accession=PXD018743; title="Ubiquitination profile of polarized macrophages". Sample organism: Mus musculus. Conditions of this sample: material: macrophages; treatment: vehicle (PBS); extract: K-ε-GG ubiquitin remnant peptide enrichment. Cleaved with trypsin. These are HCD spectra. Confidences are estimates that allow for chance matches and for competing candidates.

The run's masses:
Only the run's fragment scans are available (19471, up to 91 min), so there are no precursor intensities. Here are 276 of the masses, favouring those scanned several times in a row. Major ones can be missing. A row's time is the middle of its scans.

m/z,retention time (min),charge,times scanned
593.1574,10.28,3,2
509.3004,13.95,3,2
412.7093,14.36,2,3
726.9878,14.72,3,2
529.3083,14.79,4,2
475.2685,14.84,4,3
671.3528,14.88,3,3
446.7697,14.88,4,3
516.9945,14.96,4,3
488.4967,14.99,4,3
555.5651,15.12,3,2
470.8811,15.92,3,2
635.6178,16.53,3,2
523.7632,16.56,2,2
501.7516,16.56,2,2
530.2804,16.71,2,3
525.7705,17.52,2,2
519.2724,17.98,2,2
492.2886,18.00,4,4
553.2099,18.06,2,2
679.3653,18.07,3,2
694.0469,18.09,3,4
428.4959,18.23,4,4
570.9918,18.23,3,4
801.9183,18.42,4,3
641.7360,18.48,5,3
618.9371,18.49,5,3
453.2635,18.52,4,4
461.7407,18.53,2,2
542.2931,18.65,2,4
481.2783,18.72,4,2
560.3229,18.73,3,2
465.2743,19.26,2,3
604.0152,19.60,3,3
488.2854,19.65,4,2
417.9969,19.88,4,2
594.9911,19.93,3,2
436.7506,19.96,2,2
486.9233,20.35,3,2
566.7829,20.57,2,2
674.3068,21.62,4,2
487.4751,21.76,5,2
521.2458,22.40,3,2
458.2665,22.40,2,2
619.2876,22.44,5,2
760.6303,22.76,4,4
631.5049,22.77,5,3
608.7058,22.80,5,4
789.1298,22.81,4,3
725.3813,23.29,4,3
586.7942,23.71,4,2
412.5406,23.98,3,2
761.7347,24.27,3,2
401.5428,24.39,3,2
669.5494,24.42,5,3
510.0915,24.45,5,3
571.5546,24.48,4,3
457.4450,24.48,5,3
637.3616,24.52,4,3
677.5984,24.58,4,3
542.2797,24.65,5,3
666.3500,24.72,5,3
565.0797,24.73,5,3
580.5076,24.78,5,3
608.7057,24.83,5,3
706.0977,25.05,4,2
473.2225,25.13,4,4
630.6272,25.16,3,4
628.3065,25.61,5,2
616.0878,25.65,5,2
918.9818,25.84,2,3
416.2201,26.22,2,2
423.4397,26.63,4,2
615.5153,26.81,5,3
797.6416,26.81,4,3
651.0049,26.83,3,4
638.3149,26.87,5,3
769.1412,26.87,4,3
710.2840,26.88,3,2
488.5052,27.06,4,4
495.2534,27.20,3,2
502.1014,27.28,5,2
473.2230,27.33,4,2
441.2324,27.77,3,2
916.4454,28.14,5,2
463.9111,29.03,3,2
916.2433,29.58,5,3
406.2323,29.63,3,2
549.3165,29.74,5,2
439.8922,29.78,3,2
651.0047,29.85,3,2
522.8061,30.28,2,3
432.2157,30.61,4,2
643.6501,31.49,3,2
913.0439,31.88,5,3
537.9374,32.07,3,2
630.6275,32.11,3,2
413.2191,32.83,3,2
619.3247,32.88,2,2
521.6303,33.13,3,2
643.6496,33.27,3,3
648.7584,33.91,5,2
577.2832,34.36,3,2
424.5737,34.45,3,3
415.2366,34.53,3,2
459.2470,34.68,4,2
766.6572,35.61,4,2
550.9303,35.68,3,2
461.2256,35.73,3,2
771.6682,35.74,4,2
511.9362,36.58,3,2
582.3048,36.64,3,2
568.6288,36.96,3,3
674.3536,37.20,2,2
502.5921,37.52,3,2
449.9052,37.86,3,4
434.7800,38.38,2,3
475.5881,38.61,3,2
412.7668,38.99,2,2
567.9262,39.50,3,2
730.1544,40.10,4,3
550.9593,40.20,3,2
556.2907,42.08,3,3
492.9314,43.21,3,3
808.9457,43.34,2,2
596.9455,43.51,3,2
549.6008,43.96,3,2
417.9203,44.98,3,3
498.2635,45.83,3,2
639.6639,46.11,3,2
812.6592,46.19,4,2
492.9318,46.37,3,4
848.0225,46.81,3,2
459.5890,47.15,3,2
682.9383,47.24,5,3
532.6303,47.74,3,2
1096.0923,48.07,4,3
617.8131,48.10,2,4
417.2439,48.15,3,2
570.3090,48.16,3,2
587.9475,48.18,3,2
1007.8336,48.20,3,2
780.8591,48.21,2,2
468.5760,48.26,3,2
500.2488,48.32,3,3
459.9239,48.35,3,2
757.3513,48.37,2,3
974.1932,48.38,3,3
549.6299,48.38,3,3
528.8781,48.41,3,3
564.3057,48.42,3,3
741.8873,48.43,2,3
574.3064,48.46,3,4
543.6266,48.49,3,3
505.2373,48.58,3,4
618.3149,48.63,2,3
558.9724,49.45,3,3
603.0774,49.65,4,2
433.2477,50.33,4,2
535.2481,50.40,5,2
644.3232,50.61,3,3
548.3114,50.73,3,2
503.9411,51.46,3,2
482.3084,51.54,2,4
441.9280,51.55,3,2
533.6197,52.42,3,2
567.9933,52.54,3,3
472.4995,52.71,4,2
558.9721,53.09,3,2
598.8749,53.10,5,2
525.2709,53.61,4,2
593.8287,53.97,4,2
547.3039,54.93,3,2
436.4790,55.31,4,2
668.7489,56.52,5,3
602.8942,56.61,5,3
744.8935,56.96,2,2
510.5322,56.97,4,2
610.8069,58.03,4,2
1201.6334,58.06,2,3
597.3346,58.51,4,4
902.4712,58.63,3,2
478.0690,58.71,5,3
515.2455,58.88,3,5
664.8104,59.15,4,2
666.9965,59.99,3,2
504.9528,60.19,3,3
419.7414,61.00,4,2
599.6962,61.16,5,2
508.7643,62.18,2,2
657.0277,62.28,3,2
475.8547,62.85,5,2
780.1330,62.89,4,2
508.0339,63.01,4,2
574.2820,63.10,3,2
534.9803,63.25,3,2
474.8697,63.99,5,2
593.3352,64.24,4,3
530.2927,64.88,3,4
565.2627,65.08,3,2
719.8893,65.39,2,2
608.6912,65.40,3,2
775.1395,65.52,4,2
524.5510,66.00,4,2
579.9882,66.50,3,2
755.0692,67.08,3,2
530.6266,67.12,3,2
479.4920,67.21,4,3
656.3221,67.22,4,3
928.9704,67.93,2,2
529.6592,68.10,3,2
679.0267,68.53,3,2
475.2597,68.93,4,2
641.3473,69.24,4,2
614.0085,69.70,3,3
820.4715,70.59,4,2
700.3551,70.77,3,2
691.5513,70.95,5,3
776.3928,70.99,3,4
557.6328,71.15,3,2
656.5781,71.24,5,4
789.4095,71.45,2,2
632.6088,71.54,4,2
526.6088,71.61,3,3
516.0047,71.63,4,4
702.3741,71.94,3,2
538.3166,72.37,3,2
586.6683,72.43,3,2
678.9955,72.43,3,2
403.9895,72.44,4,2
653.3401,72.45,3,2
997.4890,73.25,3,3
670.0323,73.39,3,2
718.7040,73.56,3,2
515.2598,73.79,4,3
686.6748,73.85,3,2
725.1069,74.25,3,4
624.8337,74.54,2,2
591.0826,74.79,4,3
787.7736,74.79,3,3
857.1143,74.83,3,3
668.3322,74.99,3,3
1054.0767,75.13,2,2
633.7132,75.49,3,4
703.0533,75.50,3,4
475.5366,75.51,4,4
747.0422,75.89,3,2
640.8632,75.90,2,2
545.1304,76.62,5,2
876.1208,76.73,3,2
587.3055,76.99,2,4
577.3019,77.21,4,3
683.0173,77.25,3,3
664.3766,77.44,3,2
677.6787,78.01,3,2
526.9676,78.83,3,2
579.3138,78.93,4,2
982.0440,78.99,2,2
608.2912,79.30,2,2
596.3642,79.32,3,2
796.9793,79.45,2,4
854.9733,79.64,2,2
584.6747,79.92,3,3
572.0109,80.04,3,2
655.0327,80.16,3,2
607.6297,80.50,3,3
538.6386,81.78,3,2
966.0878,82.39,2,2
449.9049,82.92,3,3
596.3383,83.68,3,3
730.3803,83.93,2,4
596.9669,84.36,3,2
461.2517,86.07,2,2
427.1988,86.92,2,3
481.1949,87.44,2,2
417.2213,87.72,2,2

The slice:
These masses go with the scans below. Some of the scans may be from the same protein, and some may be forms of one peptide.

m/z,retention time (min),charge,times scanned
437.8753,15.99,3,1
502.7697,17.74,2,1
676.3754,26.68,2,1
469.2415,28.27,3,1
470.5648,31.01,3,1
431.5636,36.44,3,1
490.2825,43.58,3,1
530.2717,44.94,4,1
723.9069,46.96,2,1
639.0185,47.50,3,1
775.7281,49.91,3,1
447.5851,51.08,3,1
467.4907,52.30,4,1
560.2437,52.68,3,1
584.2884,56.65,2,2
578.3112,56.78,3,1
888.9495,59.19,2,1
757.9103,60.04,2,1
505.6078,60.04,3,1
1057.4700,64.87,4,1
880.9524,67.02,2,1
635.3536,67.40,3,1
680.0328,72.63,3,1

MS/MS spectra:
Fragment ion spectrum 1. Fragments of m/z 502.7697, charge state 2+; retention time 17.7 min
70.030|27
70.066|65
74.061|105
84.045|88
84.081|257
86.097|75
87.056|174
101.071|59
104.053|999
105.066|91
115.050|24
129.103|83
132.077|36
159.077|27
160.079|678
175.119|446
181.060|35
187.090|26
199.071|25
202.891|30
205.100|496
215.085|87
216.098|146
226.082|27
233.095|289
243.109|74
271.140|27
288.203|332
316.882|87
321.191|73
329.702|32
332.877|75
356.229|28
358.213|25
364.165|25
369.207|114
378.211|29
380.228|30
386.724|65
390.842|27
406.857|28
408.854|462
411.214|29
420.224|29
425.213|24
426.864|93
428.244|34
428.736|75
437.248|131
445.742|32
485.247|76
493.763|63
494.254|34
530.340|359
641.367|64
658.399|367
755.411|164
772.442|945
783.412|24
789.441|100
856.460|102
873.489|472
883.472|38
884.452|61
Peaks accounted for: {"y1": 175.119, "y2": 288.203, "y3": 530.340, "y4": 658.399, "y4(2+)": 329.702, "y5": 772.442, "y5(2+)": 386.724, "y6": 873.489, "y6(2+)": 437.248, "b2": 233.095, "y4-NH3": 641.367, "y4-NH3(2+)": 321.191, "y5-NH3": 755.411, "y5-NH3(2+)": 378.211, "y6-NH3": 856.460, "y6-H2O(2+)": 428.244, "y6-NH3(2+)": 428.736, "b2-H2O": 215.085, "a2": 205.100, "parent-H2O(2+)": 493.763, "parent-NH3(2+)": 494.254, "TN internal": 216.098, "NQ internal": 243.109, "K[GG]I internal": 356.229, "NQK[GG] internal": 485.247, "immonium T": 74.061, "immonium Q-NH3": 84.045, "immonium L/I": 86.097, "immonium N": 87.056, "immonium Q": 101.071, "immonium M": 104.053}
Possible sequences:
  MTNQK[GG]IR (confidence 99%)
Protein: Renin receptor (Atp6ap2, Q9CYN9)

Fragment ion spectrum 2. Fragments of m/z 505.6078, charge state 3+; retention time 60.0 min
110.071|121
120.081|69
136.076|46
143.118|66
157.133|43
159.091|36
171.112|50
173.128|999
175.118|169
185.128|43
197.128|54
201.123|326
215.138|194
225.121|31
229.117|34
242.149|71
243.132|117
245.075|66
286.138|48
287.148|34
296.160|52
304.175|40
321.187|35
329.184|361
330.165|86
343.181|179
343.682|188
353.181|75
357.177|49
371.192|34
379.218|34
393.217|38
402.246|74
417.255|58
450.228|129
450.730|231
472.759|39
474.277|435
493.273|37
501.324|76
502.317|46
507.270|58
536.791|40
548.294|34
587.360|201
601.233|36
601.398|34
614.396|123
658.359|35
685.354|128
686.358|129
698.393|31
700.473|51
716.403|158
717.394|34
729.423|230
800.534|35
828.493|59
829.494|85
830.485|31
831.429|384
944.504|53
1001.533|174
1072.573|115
Peaks accounted for: {"y1": 175.118, "y2": 417.255, "y3": 474.277, "y4": 587.360, "y5": 716.403, "y6": 831.429, "y7": 944.504, "y7(2+)": 472.759, "y8": 1001.533, "y9": 1072.573, "y9(2+)": 536.791, "b2": 201.123, "b3": 330.165, "y5-H2O": 698.393, "a2": 173.128, "GL-CO internal": 143.118, "LA-CO internal": 157.133, "GL internal": 171.112, "LA internal": 185.128, "LE-CO internal": 215.138, "LE-H2O internal": 225.121, "LD internal": 229.117, "LAG internal": 242.149, "LE internal": 243.132, "DE internal": 245.075, "GLD internal": 286.138, "AGLD internal": 357.177, "ELAG internal": 371.192}
Possible sequences:
  SLELAGLDELGK[GG]R (confidence 90%)
Protein: Renin receptor (Atp6ap2, Q9CYN9)

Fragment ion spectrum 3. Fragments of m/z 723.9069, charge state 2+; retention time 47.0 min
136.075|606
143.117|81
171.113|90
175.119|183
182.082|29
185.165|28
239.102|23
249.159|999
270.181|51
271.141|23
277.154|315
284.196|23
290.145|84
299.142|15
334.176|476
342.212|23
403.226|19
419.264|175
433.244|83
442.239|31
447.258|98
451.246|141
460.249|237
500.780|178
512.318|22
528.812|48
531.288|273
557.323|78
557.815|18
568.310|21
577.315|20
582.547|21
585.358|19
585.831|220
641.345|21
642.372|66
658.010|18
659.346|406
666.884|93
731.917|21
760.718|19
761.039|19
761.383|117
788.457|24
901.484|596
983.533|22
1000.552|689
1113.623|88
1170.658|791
Peaks accounted for: {"y1": 175.119, "y2": 290.145, "y3": 403.226, "y4": 460.249, "y5": 531.288, "y6": 659.346, "y7": 901.484, "y7(2+)": 451.246, "y8": 1000.552, "y8(2+)": 500.780, "y9": 1113.623, "y9(2+)": 557.323, "y10": 1170.658, "y10(2+)": 585.831, "y11(2+)": 642.372, "b2": 277.154, "b3": 334.176, "b4": 447.258, "b6": 788.457, "y4-H2O": 442.239, "y8-NH3": 983.533, "y10-NH3(2+)": 577.315, "a2": 249.159, "a4": 419.264, "IG-CO internal": 143.117, "IG internal": 171.113, "GIV internal": 270.181, "IGI internal": 284.196, "VK[GG] internal": 342.212, "GIVK[GG] internal": 512.318, "immonium Y": 136.075}
Possible sequences:
  YIGIVK[GG]QAGLDR (confidence 99%)
Protein: Heterogeneous nuclear ribonucleoprotein F (Hnrnpf, Q9Z2X1)

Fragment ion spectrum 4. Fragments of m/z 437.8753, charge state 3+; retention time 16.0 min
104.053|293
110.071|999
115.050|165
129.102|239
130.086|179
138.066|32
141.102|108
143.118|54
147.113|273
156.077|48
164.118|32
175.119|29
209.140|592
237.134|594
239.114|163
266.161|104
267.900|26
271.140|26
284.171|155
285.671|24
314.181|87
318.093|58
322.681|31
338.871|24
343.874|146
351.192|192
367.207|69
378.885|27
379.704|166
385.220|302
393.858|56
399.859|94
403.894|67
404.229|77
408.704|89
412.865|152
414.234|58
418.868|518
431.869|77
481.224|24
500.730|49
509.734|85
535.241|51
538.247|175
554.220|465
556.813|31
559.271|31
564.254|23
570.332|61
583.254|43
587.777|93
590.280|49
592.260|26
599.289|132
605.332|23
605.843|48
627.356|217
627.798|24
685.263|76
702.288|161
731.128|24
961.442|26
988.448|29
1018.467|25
Peaks accounted for: {"y1": 147.113, "y2": 284.171, "y3": 385.220, "y4": 627.356, "y4(2+)": 314.181, "y5(2+)": 379.704, "y7": 988.448, "y8(2+)": 538.247, "y9(2+)": 587.777, "b2": 237.134, "b5": 554.220, "b6": 685.263, "b9(2+)": 583.254, "y1-H2O": 129.102, "y1-NH3": 130.086, "y2-H2O": 266.161, "y3-H2O": 367.207, "a2": 209.140, "parent-H2O(3+)": 431.869, "TH internal": 239.114, "SDD internal": 318.093, "immonium M": 104.053, "immonium H": 110.071}
Possible sequences:
  HVSDDMK[GG]THK (confidence 99%)
Protein: Adenylyl cyclase-associated protein 1 (Cap1, P40124)

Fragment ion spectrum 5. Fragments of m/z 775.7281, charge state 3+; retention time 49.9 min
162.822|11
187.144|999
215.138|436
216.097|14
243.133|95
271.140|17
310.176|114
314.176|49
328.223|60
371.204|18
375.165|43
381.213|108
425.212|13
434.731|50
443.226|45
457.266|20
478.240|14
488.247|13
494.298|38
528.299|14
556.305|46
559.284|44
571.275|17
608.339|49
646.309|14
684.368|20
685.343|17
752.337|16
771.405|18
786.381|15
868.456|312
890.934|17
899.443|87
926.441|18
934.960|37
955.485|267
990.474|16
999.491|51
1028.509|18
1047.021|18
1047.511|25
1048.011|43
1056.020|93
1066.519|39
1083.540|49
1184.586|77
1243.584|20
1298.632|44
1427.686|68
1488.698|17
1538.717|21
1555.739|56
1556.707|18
Peaks accounted for: {"y2": 310.176, "y3": 381.213, "y4": 494.298, "y5": 608.339, "y6": 771.405, "y7": 868.456, "y7(2+)": 434.731, "y8": 955.485, "y8(2+)": 478.240, "y9": 1083.540, "y10": 1184.586, "y11": 1298.632, "y12": 1427.686, "y13": 1555.739, "y14(2+)": 899.443, "y15(2+)": 934.960, "y16(2+)": 999.491, "y17(2+)": 1056.020, "b2": 215.138, "b3": 328.223, "b4": 457.266, "b5": 528.299, "y9-NH3": 1066.519, "y13-NH3": 1538.717, "y14-NH3(2+)": 890.934, "y15-NH3(2+)": 926.441, "y16-H2O(2+)": 990.474, "y17-H2O(2+)": 1047.021, "y17-NH3(2+)": 1047.511, "a2": 187.144, "NT internal": 216.097, "LE internal": 243.133, "K[GG]Q internal": 371.204, "PYN internal": 375.165, "EAK[GG]-H2O internal": 425.212, "EAK[GG] internal": 443.226, "PYNL internal": 488.247, "LEAK[GG] internal": 556.305, "PYNLA internal": 559.284, "y17-NH3(2+) 13C": 1048.011}
Possible sequences:
  TILEAK[GG]QENTQSPYNLAYK (confidence 99%)
Protein: Renin receptor (Atp6ap2, Q9CYN9)

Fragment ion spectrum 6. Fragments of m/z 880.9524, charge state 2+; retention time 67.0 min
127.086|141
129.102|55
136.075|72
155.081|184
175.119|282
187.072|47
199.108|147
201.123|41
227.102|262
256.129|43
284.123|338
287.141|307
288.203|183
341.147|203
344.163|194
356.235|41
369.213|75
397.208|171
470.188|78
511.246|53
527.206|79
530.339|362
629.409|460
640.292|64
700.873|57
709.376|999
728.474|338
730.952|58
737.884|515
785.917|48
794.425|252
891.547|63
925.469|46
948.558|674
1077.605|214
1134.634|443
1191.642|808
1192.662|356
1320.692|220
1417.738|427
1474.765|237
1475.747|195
Peaks accounted for: {"y1": 175.119, "y2": 288.203, "y3": 530.339, "y4": 629.409, "y5": 728.474, "y6": 891.547, "y7": 948.558, "y8": 1077.605, "y9": 1134.634, "y10": 1191.642, "y11": 1320.692, "y12": 1417.738, "y12(2+)": 709.376, "y13": 1474.765, "y13(2+)": 737.884, "y14(2+)": 794.425, "b2": 287.141, "b3": 344.163, "y14-NH3(2+)": 785.917, "GP-CO internal": 127.086, "GP internal": 155.081, "EG internal": 187.072, "PE-CO internal": 199.108, "PE internal": 227.102, "GPE internal": 284.123, "GPEG internal": 341.147, "LGPE internal": 397.208, "PEGGE internal": 470.188, "PEGGEG internal": 527.206, "immonium Y": 136.075}
Possible sequences:
  [Acetyl]-MLGPEGGEGYVVK[GG]LR (confidence 99%)
Protein: Heterogeneous nuclear ribonucleoprotein F (Hnrnpf, Q9Z2X1)

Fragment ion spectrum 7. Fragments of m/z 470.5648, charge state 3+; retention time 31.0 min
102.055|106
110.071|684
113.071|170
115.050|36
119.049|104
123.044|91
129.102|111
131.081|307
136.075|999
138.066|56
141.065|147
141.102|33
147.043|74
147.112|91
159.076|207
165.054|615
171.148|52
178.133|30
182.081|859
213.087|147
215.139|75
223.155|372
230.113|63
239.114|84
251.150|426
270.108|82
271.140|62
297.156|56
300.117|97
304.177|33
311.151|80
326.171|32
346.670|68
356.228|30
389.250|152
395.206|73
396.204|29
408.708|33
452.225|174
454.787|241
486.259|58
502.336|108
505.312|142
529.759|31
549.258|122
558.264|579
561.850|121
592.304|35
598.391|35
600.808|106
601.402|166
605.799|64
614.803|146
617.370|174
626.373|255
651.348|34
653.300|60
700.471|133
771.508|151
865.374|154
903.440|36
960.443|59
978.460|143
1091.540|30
Peaks accounted for: {"y1": 182.081, "b2": 251.150, "b6(2+)": 408.708, "b7": 903.440, "b7(2+)": 452.225, "b9(2+)": 558.264, "b10(2+)": 614.803, "b3-H2O": 304.177, "b9-H2O(2+)": 549.258, "b10-H2O(2+)": 605.799, "a2": 223.155, "PD internal": 213.087, "SPD internal": 300.117, "PDL internal": 326.171, "immonium H": 110.071, "immonium Y": 136.075}
Possible sequences:
  HLAK[GG]DHSPDLY (confidence 99%)
Protein: Renin receptor (Atp6ap2, Q9CYN9)

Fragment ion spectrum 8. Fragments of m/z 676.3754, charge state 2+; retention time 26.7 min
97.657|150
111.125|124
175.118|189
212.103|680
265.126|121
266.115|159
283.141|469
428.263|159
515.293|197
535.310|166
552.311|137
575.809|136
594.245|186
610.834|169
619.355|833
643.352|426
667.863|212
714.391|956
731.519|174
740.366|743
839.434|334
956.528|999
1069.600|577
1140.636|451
Peaks accounted for: {"y1": 175.118, "y4": 428.263, "y5": 515.293, "y6": 643.352, "y7": 714.391, "y8": 956.528, "y9": 1069.600, "y9(2+)": 535.310, "y10": 1140.636, "y11(2+)": 619.355, "b2": 212.103, "b3": 283.141, "y11-NH3(2+)": 610.834, "b3-H2O": 265.126, "b3-NH3": 266.115, "parent-NH3(2+)": 667.863}
Possible sequences:
  NPALK[GG]AQSGPVR (confidence 99%)
Protein: Adenylyl cyclase-associated protein 1 (Cap1, P40124)

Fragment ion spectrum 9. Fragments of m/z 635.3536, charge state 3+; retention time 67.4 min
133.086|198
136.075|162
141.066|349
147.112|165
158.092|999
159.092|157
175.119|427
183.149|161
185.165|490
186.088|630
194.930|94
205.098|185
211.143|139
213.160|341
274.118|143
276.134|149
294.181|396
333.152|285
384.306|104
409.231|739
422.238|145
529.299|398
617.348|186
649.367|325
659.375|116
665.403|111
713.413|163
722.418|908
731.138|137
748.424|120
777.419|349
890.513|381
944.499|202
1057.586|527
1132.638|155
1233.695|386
Peaks accounted for: {"y1": 147.112, "y2": 294.181, "y3": 422.238, "y5": 649.367, "y6": 777.419, "y7": 890.513, "y8": 1132.638, "y9": 1233.695, "y9(2+)": 617.348, "y11(2+)": 722.418, "b2": 186.088, "b3": 333.152, "y11-H2O(2+)": 713.413, "a2": 158.092, "PL-CO internal": 183.149, "FG internal": 205.098, "PL internal": 211.143, "QF internal": 276.134}
Possible sequences:
  NAFGAPLTK[GG]LQNIQFK (confidence 99%)
Protein: Short-chain specific acyl-CoA dehydrogenase, mitochondrial (Acads, Q07417)

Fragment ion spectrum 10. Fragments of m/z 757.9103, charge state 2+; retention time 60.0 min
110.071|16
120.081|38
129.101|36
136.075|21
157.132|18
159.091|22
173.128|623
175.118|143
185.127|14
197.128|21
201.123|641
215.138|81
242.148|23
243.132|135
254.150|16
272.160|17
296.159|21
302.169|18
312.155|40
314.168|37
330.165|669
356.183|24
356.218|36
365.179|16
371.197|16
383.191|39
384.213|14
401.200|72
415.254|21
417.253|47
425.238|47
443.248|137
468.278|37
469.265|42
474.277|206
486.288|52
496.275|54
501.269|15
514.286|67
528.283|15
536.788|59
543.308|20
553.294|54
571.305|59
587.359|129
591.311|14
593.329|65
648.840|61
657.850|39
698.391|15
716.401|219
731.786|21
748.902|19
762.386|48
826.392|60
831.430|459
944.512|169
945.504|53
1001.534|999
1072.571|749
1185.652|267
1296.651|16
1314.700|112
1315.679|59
The same neutral mass as scan 2, in a different charge state and at about the same time. Shared peaks include scan 2's y3, y4, y5, y6, y7, y8, y9 and y9(2+).
Peaks accounted for: {"y1": 175.118, "y2": 417.253, "y3": 474.277, "y4": 587.359, "y5": 716.401, "y6": 831.430, "y7": 944.512, "y8": 1001.534, "y8(2+)": 501.269, "y9": 1072.571, "y9(2+)": 536.788, "y10": 1185.652, "y10(2+)": 593.329, "y11": 1314.700, "y11(2+)": 657.850, "b2": 201.123, "b3": 330.165, "b4": 443.248, "b5": 514.286, "b6": 571.305, "y5-H2O": 698.391, "y11-H2O(2+)": 648.840, "b3-H2O": 312.155, "b4-H2O": 425.238, "b5-H2O": 496.275, "b6-H2O": 553.294, "a2": 173.128, "a3": 302.169, "a4": 415.254, "a5": 486.288, "a6": 543.308, "parent-H2O(2+)": 748.902, "LA-CO internal": 157.132, "LA internal": 185.127, "LE-CO internal": 215.138, "LAG internal": 242.148, "LE internal": 243.132, "ELA-H2O internal": 296.159, "ELA internal": 314.168, "LEL internal": 356.218}
Possible sequences:
  SLELAGLDELGK[GG]R (confidence 99%)
Protein: Renin receptor (Atp6ap2, Q9CYN9)

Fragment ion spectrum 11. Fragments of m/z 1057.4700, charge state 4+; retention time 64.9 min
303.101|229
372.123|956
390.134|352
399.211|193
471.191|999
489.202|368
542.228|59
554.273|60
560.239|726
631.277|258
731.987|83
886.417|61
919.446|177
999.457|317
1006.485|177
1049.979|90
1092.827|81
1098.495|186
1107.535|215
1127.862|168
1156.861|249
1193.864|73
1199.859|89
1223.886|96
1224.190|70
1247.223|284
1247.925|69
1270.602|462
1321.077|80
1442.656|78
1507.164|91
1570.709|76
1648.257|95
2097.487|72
Peaks accounted for: {"y3": 399.211, "y6": 919.446, "y7": 1006.485, "y8": 1107.535, "y8(2+)": 554.273, "y9": 1270.602, "y14(2+)": 886.417, "y16(2+)": 999.457, "y17(2+)": 1049.979, "y27(3+)": 1098.495, "b2": 303.101, "b3": 390.134, "b4": 489.202, "b5": 560.239, "b6": 631.277, "b3-H2O": 372.123, "b4-H2O": 471.191, "b5-H2O": 542.228}
Possible sequences:
  [Acetyl]-MESVAAESSPALENEHFQETPESNNSVYTSFMK[GG]SHR (confidence 90%)
Protein: 5'-AMP-activated protein kinase subunit gamma-1 (Prkag1, O54950)

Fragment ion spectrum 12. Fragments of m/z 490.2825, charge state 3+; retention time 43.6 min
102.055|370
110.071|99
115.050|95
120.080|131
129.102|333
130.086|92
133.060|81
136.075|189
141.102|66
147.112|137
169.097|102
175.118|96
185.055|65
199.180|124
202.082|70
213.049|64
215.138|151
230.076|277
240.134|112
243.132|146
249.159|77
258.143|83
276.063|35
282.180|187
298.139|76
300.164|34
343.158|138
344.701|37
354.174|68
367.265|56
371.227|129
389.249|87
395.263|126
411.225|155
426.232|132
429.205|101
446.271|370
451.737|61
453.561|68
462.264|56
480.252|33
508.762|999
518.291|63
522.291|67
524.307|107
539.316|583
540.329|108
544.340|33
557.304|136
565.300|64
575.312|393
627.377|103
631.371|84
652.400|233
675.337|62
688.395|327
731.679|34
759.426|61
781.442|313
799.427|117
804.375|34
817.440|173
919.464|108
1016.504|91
Peaks accounted for: {"y1": 147.112, "y2": 389.249, "y3": 446.271, "y4": 575.312, "y5": 688.395, "y5(2+)": 344.701, "y6": 817.440, "b2": 258.143, "b4": 426.232, "b5": 539.316, "b6": 652.400, "b7": 781.442, "y1-H2O": 129.102, "y1-NH3": 130.086, "y4-H2O": 557.304, "y6-H2O": 799.427, "b2-H2O": 240.134, "b3-H2O(2+)": 169.097, "b5-NH3": 522.291, "PAL internal": 282.180, "EPA internal": 298.139, "PALL internal": 395.263, "EPAL internal": 411.225, "EGK[GG] internal": 429.205, "PALLE internal": 524.307, "immonium E": 102.055}
Possible sequences:
  KEPALLELEGK[GG]K (confidence 99%)
Protein: Adenylyl cyclase-associated protein 1 (Cap1, P40124)

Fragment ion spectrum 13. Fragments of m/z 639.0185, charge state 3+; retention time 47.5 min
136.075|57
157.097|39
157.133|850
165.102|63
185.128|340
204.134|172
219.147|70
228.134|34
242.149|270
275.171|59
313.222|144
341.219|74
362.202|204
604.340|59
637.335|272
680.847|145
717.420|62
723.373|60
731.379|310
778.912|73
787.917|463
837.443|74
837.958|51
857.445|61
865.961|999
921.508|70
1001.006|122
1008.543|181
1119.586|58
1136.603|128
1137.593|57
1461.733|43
Peaks accounted for: {"y2": 204.134, "y3": 275.171, "y4": 362.202, "y5": 604.340, "y6": 717.420, "y8": 921.508, "y9": 1008.543, "y10": 1136.603, "y11(2+)": 637.335, "y12(2+)": 680.847, "y13": 1461.733, "y13(2+)": 731.379, "y14(2+)": 787.917, "y15(2+)": 837.443, "y16(2+)": 865.961, "b2": 185.128, "b3": 242.149, "b4": 341.219, "y10-NH3": 1119.586, "y14-H2O(2+)": 778.912, "y16-NH3(2+)": 857.445, "a2": 157.133, "a4": 313.222, "GV internal": 157.097}
Possible sequences:
  ALGVLTSHQSGFLK[GG]SAGK (confidence 99%)
Protein: F-box/LRR-repeat protein 5 (Fbxl5, Q8C2S5)

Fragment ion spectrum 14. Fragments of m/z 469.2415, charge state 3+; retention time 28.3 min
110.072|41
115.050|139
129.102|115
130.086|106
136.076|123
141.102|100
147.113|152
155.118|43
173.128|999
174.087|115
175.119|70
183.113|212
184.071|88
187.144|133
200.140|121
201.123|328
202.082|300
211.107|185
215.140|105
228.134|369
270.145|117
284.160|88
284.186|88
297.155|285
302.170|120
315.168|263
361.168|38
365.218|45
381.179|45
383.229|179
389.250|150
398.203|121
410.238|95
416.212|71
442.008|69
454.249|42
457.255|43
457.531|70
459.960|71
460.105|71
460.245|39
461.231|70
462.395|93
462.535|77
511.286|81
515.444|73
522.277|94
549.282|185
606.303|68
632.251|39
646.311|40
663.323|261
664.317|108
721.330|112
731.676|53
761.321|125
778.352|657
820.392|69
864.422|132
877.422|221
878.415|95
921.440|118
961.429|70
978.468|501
Peaks accounted for: {"y1": 147.113, "y2": 389.250, "y3": 549.282, "y4": 663.323, "y5": 778.352, "y6": 877.422, "y7": 978.468, "b2": 228.134, "b3": 315.168, "y1-H2O": 129.102, "y1-NH3": 130.086, "y5-NH3": 761.321, "b2-NH3": 211.107, "b3-H2O": 297.155, "b4-H2O": 410.238, "b5-H2O": 511.286, "a2": 200.140, "SI-CO internal": 173.128, "NS-CO internal": 174.087, "SI-H2O internal": 183.113, "NS-H2O internal": 184.071, "IT-CO internal": 187.144, "SI internal": 201.123, "NS internal": 202.082, "IT internal": 215.140, "SIT-H2O internal": 284.160, "SIT internal": 302.170, "NSIT internal": 416.212}
Possible sequences:
  INSITVDNC[Carbamidomethyl]K[GG]K (confidence 99%)
Protein: Adenylyl cyclase-associated protein 1 (Cap1, P40124)

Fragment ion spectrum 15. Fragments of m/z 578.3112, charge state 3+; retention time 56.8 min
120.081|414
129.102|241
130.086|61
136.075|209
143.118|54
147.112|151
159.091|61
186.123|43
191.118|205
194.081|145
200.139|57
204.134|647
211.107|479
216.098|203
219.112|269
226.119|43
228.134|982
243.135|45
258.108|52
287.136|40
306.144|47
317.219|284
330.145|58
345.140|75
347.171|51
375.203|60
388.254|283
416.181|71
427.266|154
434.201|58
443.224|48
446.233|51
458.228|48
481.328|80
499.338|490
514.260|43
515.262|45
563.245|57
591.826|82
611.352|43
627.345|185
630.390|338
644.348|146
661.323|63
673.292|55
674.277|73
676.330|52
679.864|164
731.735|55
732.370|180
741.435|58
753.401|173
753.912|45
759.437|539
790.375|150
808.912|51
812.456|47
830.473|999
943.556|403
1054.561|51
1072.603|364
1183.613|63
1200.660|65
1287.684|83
Peaks accounted for: {"y1": 147.112, "y2": 204.134, "y3": 317.219, "y4": 388.254, "y5": 630.390, "y6": 759.437, "y7": 830.473, "y8": 943.556, "y9": 1072.603, "y10": 1200.660, "y11": 1287.684, "y11(2+)": 644.348, "y12(2+)": 679.864, "y13(2+)": 753.401, "b2": 228.134, "b3": 375.203, "b4": 446.233, "b6": 661.323, "b7": 790.375, "y1-H2O": 129.102, "y1-NH3": 130.086, "y2-H2O": 186.123, "y6-H2O": 741.435, "y7-H2O": 812.456, "y10-H2O(2+)": 591.826, "y14-NH3(2+)": 808.912, "b2-NH3": 211.107, "b5-H2O": 515.262, "a2": 200.139, "FA-CO internal": 191.118, "SQ internal": 216.098, "FA internal": 219.112, "EL internal": 243.135, "QE internal": 258.108, "ASQ internal": 287.136, "FAS internal": 306.144, "SQE internal": 345.140, "QFA internal": 347.171, "K[GG]AL internal": 427.266, "QFAS internal": 434.201, "AEK[GG] internal": 443.224, "SQEL internal": 458.228, "AEK[GG]A internal": 514.260, "immonium F": 120.081}
Possible sequences:
  VQFASQELAEK[GG]ALGK (confidence 99%)
Protein: Heterogeneous nuclear ribonucleoprotein F (Hnrnpf, Q9Z2X1)

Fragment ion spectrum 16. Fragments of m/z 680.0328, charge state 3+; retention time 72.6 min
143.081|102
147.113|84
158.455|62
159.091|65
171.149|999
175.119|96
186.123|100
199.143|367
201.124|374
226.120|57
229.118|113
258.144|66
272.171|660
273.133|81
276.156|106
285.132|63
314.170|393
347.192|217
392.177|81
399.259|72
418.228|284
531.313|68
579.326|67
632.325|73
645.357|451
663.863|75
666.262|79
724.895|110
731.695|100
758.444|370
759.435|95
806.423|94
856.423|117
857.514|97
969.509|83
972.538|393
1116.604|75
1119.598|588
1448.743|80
Peaks accounted for: {"y1": 147.113, "y2": 276.156, "y3": 347.192, "y4": 418.228, "y5": 531.313, "y6": 645.357, "y7": 758.444, "y8": 857.514, "y9": 972.538, "y10": 1119.598, "y12(2+)": 724.895, "y13(2+)": 806.423, "b2": 199.143, "b3": 314.170, "y2-H2O": 258.144, "b10-NH3(2+)": 632.325, "a2": 171.149, "AA internal": 143.081, "DI-CO internal": 201.124, "DI internal": 229.118}
Possible sequences:
  VVDIYSK[GG]FDVINLAAEK (confidence 99%)
Protein: 5'-AMP-activated protein kinase subunit gamma-1 (Prkag1, O54950) (or a close relative)

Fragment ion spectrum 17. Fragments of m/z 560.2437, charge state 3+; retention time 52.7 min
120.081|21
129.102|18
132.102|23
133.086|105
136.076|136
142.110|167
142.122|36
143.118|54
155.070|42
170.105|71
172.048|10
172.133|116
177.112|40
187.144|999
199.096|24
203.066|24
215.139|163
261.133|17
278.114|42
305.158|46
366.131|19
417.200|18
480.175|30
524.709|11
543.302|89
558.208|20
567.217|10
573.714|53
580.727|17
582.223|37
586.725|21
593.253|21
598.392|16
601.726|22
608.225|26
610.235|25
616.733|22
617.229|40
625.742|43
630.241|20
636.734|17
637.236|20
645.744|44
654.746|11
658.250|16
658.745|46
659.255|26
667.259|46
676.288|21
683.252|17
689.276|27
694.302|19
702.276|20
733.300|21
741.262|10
Peaks accounted for: none made
Possible sequences: not identified

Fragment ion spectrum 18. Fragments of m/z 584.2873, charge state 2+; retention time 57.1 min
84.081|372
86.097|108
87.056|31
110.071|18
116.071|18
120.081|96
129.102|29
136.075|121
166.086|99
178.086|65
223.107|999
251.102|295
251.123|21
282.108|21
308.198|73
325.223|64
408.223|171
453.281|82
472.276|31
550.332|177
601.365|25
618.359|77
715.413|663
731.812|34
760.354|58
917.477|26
Peaks accounted for: {"y1": 166.086, "y2": 408.223, "y4": 618.359, "y5": 715.413, "y7": 917.477, "b2": 251.102, "b7": 760.354, "a2": 223.107, "PPL internal": 308.198, "PLK[GG] internal": 453.281, "PPLK[GG] internal": 550.332, "immonium L/I": 86.097, "immonium F": 120.081, "immonium Y": 136.075}
Possible sequences:
  SYSDPPLK[GG]F (confidence 99%)
Protein: Heterogeneous nuclear ribonucleoprotein F (Hnrnpf, Q9Z2X1)

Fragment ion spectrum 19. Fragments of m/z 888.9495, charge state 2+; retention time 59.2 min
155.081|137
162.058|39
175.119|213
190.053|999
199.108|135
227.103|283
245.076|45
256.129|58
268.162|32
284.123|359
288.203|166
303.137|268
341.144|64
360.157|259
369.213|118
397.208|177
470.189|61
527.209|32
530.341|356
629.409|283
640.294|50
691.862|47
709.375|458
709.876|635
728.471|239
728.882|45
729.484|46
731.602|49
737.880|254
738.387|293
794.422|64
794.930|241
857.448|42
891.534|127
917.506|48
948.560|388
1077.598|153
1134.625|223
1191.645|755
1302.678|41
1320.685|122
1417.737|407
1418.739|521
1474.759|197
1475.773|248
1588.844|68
Against scan 6, this peptide measures about 15.99 Da heavier. The peaks in common include scan 6's y9, y10, y11, y12, y12(2+), y13, y13(2+) and y14(2+). Shifted by that mass: that scan's b2 to 303.137, b3 to 360.157.
Peaks accounted for: {"y1": 175.119, "y2": 288.203, "y3": 530.341, "y4": 629.409, "y5": 728.471, "y6": 891.534, "y7": 948.560, "y8": 1077.598, "y9": 1134.625, "y10": 1191.645, "y11": 1320.685, "y12": 1417.737, "y12(2+)": 709.375, "y13": 1474.759, "y13(2+)": 737.880, "y14(2+)": 794.422, "b1": 190.053, "b2": 303.137, "b3": 360.157, "y11-H2O": 1302.678, "y13-H2O(2+)": 728.882, "a1": 162.058, "GP internal": 155.081, "PE-CO internal": 199.108, "PE internal": 227.103, "GPE internal": 284.123, "GPEG internal": 341.144, "LGPE internal": 397.208, "PEGGE internal": 470.189, "PEGGEG internal": 527.209, "y12(2+) 13C": 709.876, "y13(2+) 13C": 738.387, "y12 13C": 1418.739, "y13 13C": 1475.773}
Possible sequences:
  [Acetyl]-M[Oxidation]LGPEGGEGYVVK[GG]LR (confidence 99%)
Protein: Heterogeneous nuclear ribonucleoprotein F (Hnrnpf, Q9Z2X1)

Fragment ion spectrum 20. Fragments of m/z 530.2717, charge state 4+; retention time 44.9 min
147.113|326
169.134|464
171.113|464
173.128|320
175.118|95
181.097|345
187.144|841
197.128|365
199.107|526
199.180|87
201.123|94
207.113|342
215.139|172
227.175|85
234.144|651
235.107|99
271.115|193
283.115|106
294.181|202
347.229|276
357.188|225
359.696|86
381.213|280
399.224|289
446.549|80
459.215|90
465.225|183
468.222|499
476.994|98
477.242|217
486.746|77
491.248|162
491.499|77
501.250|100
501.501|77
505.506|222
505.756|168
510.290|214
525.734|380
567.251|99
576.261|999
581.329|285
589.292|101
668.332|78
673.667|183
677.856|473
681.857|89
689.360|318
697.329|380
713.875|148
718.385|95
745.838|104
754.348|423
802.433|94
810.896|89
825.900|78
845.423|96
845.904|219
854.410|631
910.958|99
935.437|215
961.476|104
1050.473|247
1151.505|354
Peaks accounted for: {"y1": 147.113, "y2": 234.144, "y3": 347.229, "y4": 510.290, "y5": 581.329, "y6": 718.385, "y6(2+)": 359.696, "y8": 935.437, "y8(2+)": 468.222, "y9": 1050.473, "y9(2+)": 525.734, "y10": 1151.505, "y10(2+)": 576.261, "y11(2+)": 697.329, "y11(3+)": 465.225, "y12(2+)": 754.348, "y13(2+)": 810.896, "y14(2+)": 854.410, "y15(2+)": 910.958, "y16(2+)": 961.476, "y17(3+)": 673.667, "y17(4+)": 505.506, "b2": 197.128, "y8-H2O(2+)": 459.215, "y10-H2O(2+)": 567.251, "y12-NH3(2+)": 745.838, "y14-NH3(2+)": 845.904, "a2": 169.134, "PT-CO internal": 171.113, "IS-CO internal": 173.128, "PT-H2O internal": 181.097, "TI-CO internal": 187.144, "PT internal": 199.107, "IS internal": 201.123, "AY-CO internal": 207.113, "TI internal": 215.139, "AY internal": 235.107, "NK[GG] internal": 357.188, "PTIS internal": 399.224, "y17(4+) 13C": 505.756}
Possible sequences:
  VPTISINK[GG]TDGC[Carbamidomethyl]HAYLSK (confidence 99%)
Protein: Adenylyl cyclase-associated protein 1 (Cap1, P40124)

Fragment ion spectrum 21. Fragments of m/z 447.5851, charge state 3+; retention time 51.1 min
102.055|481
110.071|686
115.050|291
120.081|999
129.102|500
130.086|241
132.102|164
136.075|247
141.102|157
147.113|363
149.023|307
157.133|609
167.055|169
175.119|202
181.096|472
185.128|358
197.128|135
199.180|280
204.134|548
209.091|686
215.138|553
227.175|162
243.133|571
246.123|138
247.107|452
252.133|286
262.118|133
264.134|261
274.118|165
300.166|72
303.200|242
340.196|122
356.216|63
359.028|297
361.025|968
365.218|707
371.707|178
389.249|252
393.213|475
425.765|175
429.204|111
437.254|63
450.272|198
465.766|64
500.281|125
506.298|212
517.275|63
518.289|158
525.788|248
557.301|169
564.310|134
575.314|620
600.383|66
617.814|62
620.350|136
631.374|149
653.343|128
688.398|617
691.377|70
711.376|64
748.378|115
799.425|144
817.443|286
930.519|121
Compared with scan 12, this peptide measures about 128.09 Da lighter. Shared peaks include scan 12's y1, y2, y4, y5 and y6. Moved by the same mass: that scan's b7 to 653.343 (b6 here).
Peaks accounted for: {"y1": 147.113, "y2": 389.249, "y4": 575.314, "y5": 688.398, "y6": 817.443, "y7": 930.519, "y7(2+)": 465.766, "b6": 653.343, "y1-H2O": 129.102, "y1-NH3": 130.086, "y4-H2O": 557.301, "y6-H2O": 799.425, "b2-H2O": 209.091, "b4-H2O": 393.213, "b5-H2O": 506.298, "a1": 102.055, "LLE internal": 356.216}
Possible sequences:
  EPALLELEGK[GG]K (confidence 95%)
Protein: Adenylyl cyclase-associated protein 1 (Cap1, P40124)

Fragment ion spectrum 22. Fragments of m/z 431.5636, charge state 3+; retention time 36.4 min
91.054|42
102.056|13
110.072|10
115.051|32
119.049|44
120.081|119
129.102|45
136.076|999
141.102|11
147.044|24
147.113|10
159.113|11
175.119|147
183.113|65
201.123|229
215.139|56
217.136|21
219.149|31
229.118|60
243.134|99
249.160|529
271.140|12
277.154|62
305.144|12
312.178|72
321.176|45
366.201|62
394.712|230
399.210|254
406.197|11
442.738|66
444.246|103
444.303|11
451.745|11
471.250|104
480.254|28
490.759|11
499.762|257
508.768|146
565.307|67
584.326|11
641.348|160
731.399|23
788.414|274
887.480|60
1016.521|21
Peaks accounted for: {"y1": 175.119, "y2": 312.178, "y3": 399.210, "y4": 641.348, "y4(2+)": 321.176, "y5": 788.414, "y5(2+)": 394.712, "y6": 887.480, "y6(2+)": 444.246, "y7": 1016.521, "y7(2+)": 508.768, "y8(2+)": 565.307, "b2": 277.154, "b3": 406.197, "y7-H2O(2+)": 499.762, "a2": 249.160, "EV-CO internal": 201.123, "IE-CO internal": 215.139, "EV internal": 229.118, "IE internal": 243.134, "immonium E": 102.056, "immonium H": 110.072, "immonium F": 120.081, "immonium Y": 136.076}
Possible sequences:
  YIEVFK[GG]SHR (confidence 99%)
Protein: Heterogeneous nuclear ribonucleoprotein F (Hnrnpf, Q9Z2X1)

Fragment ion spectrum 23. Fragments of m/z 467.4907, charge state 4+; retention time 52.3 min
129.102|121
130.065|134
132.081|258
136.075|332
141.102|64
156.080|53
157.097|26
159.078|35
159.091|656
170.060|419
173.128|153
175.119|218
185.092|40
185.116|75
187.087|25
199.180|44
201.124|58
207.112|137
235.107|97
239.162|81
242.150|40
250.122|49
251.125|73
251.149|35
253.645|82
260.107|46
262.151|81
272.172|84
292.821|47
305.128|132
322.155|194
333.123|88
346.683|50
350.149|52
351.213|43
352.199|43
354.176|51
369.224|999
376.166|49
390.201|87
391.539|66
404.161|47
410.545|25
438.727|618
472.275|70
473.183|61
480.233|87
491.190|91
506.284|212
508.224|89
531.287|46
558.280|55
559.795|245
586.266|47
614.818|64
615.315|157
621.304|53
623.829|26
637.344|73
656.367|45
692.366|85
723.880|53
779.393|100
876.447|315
Peaks accounted for: {"y1": 175.119, "y2": 272.172, "y3": 369.224, "y3(2+)": 185.116, "y4": 506.284, "y4(2+)": 253.645, "y5": 692.366, "y5(2+)": 346.683, "y6": 779.393, "y6(2+)": 390.201, "y7": 876.447, "y7(2+)": 438.727, "y7(3+)": 292.821, "y8(2+)": 559.795, "y9(2+)": 623.829, "y11(2+)": 723.880, "b2": 350.149, "b4": 508.224, "b5": 621.304, "y3-H2O": 351.213, "y3-NH3": 352.199, "y9-H2O(2+)": 614.818, "y9-NH3(2+)": 615.315, "a2": 322.155, "PS-CO internal": 157.097, "AS internal": 159.078, "SL-CO internal": 173.128, "PS internal": 185.092, "SL internal": 201.124, "YA-CO internal": 207.112, "YA internal": 235.107, "LQ internal": 242.150, "immonium Y": 136.075, "immonium W": 159.091}
Possible sequences:
  WYASLQK[GG]PSWHPPR (confidence 99%)
Protein: Translocator protein (Tspo, P50637)

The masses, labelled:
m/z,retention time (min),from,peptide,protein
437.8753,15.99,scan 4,HVSDDMK[GG]THK,Cap1
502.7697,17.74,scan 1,MTNQK[GG]IR,Atp6ap2
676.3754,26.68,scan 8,NPALK[GG]AQSGPVR,Cap1
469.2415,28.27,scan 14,INSITVDNC[Carbamidomethyl]K[GG]K,Cap1
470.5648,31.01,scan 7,HLAK[GG]DHSPDLY,Atp6ap2
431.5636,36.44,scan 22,YIEVFK[GG]SHR,Hnrnpf
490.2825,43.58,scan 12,KEPALLELEGK[GG]K,Cap1
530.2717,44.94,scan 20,VPTISINK[GG]TDGC[Carbamidomethyl]HAYLSK,Cap1
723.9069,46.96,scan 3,YIGIVK[GG]QAGLDR,Hnrnpf
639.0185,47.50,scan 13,ALGVLTSHQSGFLK[GG]SAGK,Fbxl5
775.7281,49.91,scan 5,TILEAK[GG]QENTQSPYNLAYK,Atp6ap2
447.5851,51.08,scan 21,EPALLELEGK[GG]K,Cap1
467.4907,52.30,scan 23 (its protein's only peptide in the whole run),WYASLQK[GG]PSWHPPR,Tspo (rests on one peptide)
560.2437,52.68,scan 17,not assigned,-
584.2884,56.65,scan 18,SYSDPPLK[GG]F,Hnrnpf
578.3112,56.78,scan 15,VQFASQELAEK[GG]ALGK,Hnrnpf
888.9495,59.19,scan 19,[Acetyl]-M[Oxidation]LGPEGGEGYVVK[GG]LR,Hnrnpf
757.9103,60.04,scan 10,SLELAGLDELGK[GG]R,Atp6ap2
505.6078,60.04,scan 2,SLELAGLDELGK[GG]R,Atp6ap2
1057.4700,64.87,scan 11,[Acetyl]-MESVAAESSPALENEHFQETPESNNSVYTSFMK[GG]SHR,Prkag1
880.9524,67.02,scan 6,[Acetyl]-MLGPEGGEGYVVK[GG]LR,Hnrnpf
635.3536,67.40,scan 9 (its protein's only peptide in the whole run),NAFGAPLTK[GG]LQNIQFK,Acads (rests on one peptide)
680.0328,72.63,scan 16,VVDIYSK[GG]FDVINLAAEK,Prkag1 (or a close relative)

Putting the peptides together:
- Scans 1, 2, 5, 7 and 10: 4 peptides of Renin receptor (Atp6ap2, Q9CYN9). These scans cover residues 203-226, 280-298 and 342-348 of its 350 residues.
- Scans 3, 6, 15, 18, 19 and 22: 5 peptides of Heterogeneous nuclear ribonucleoprotein F (Hnrnpf, Q9Z2X1). These scans cover residues 2-16, 82-90, 157-171, 193-201 and 219-230 of its 415 residues.
- Scans 4, 8, 12, 14, 20 and 21: 6 peptides of Adenylyl cyclase-associated protein 1 (Cap1, P40124). These scans cover residues 272-293, 316-327, 366-376 and 404-421 of its 474 residues.
- Scans 11 and 16: 2 peptides of 5'-AMP-activated protein kinase subunit gamma-1 (Prkag1, O54950). These scans cover residues 1-36 and 236-252 of its 330 residues. 1 of the peptides could also come from a close relative.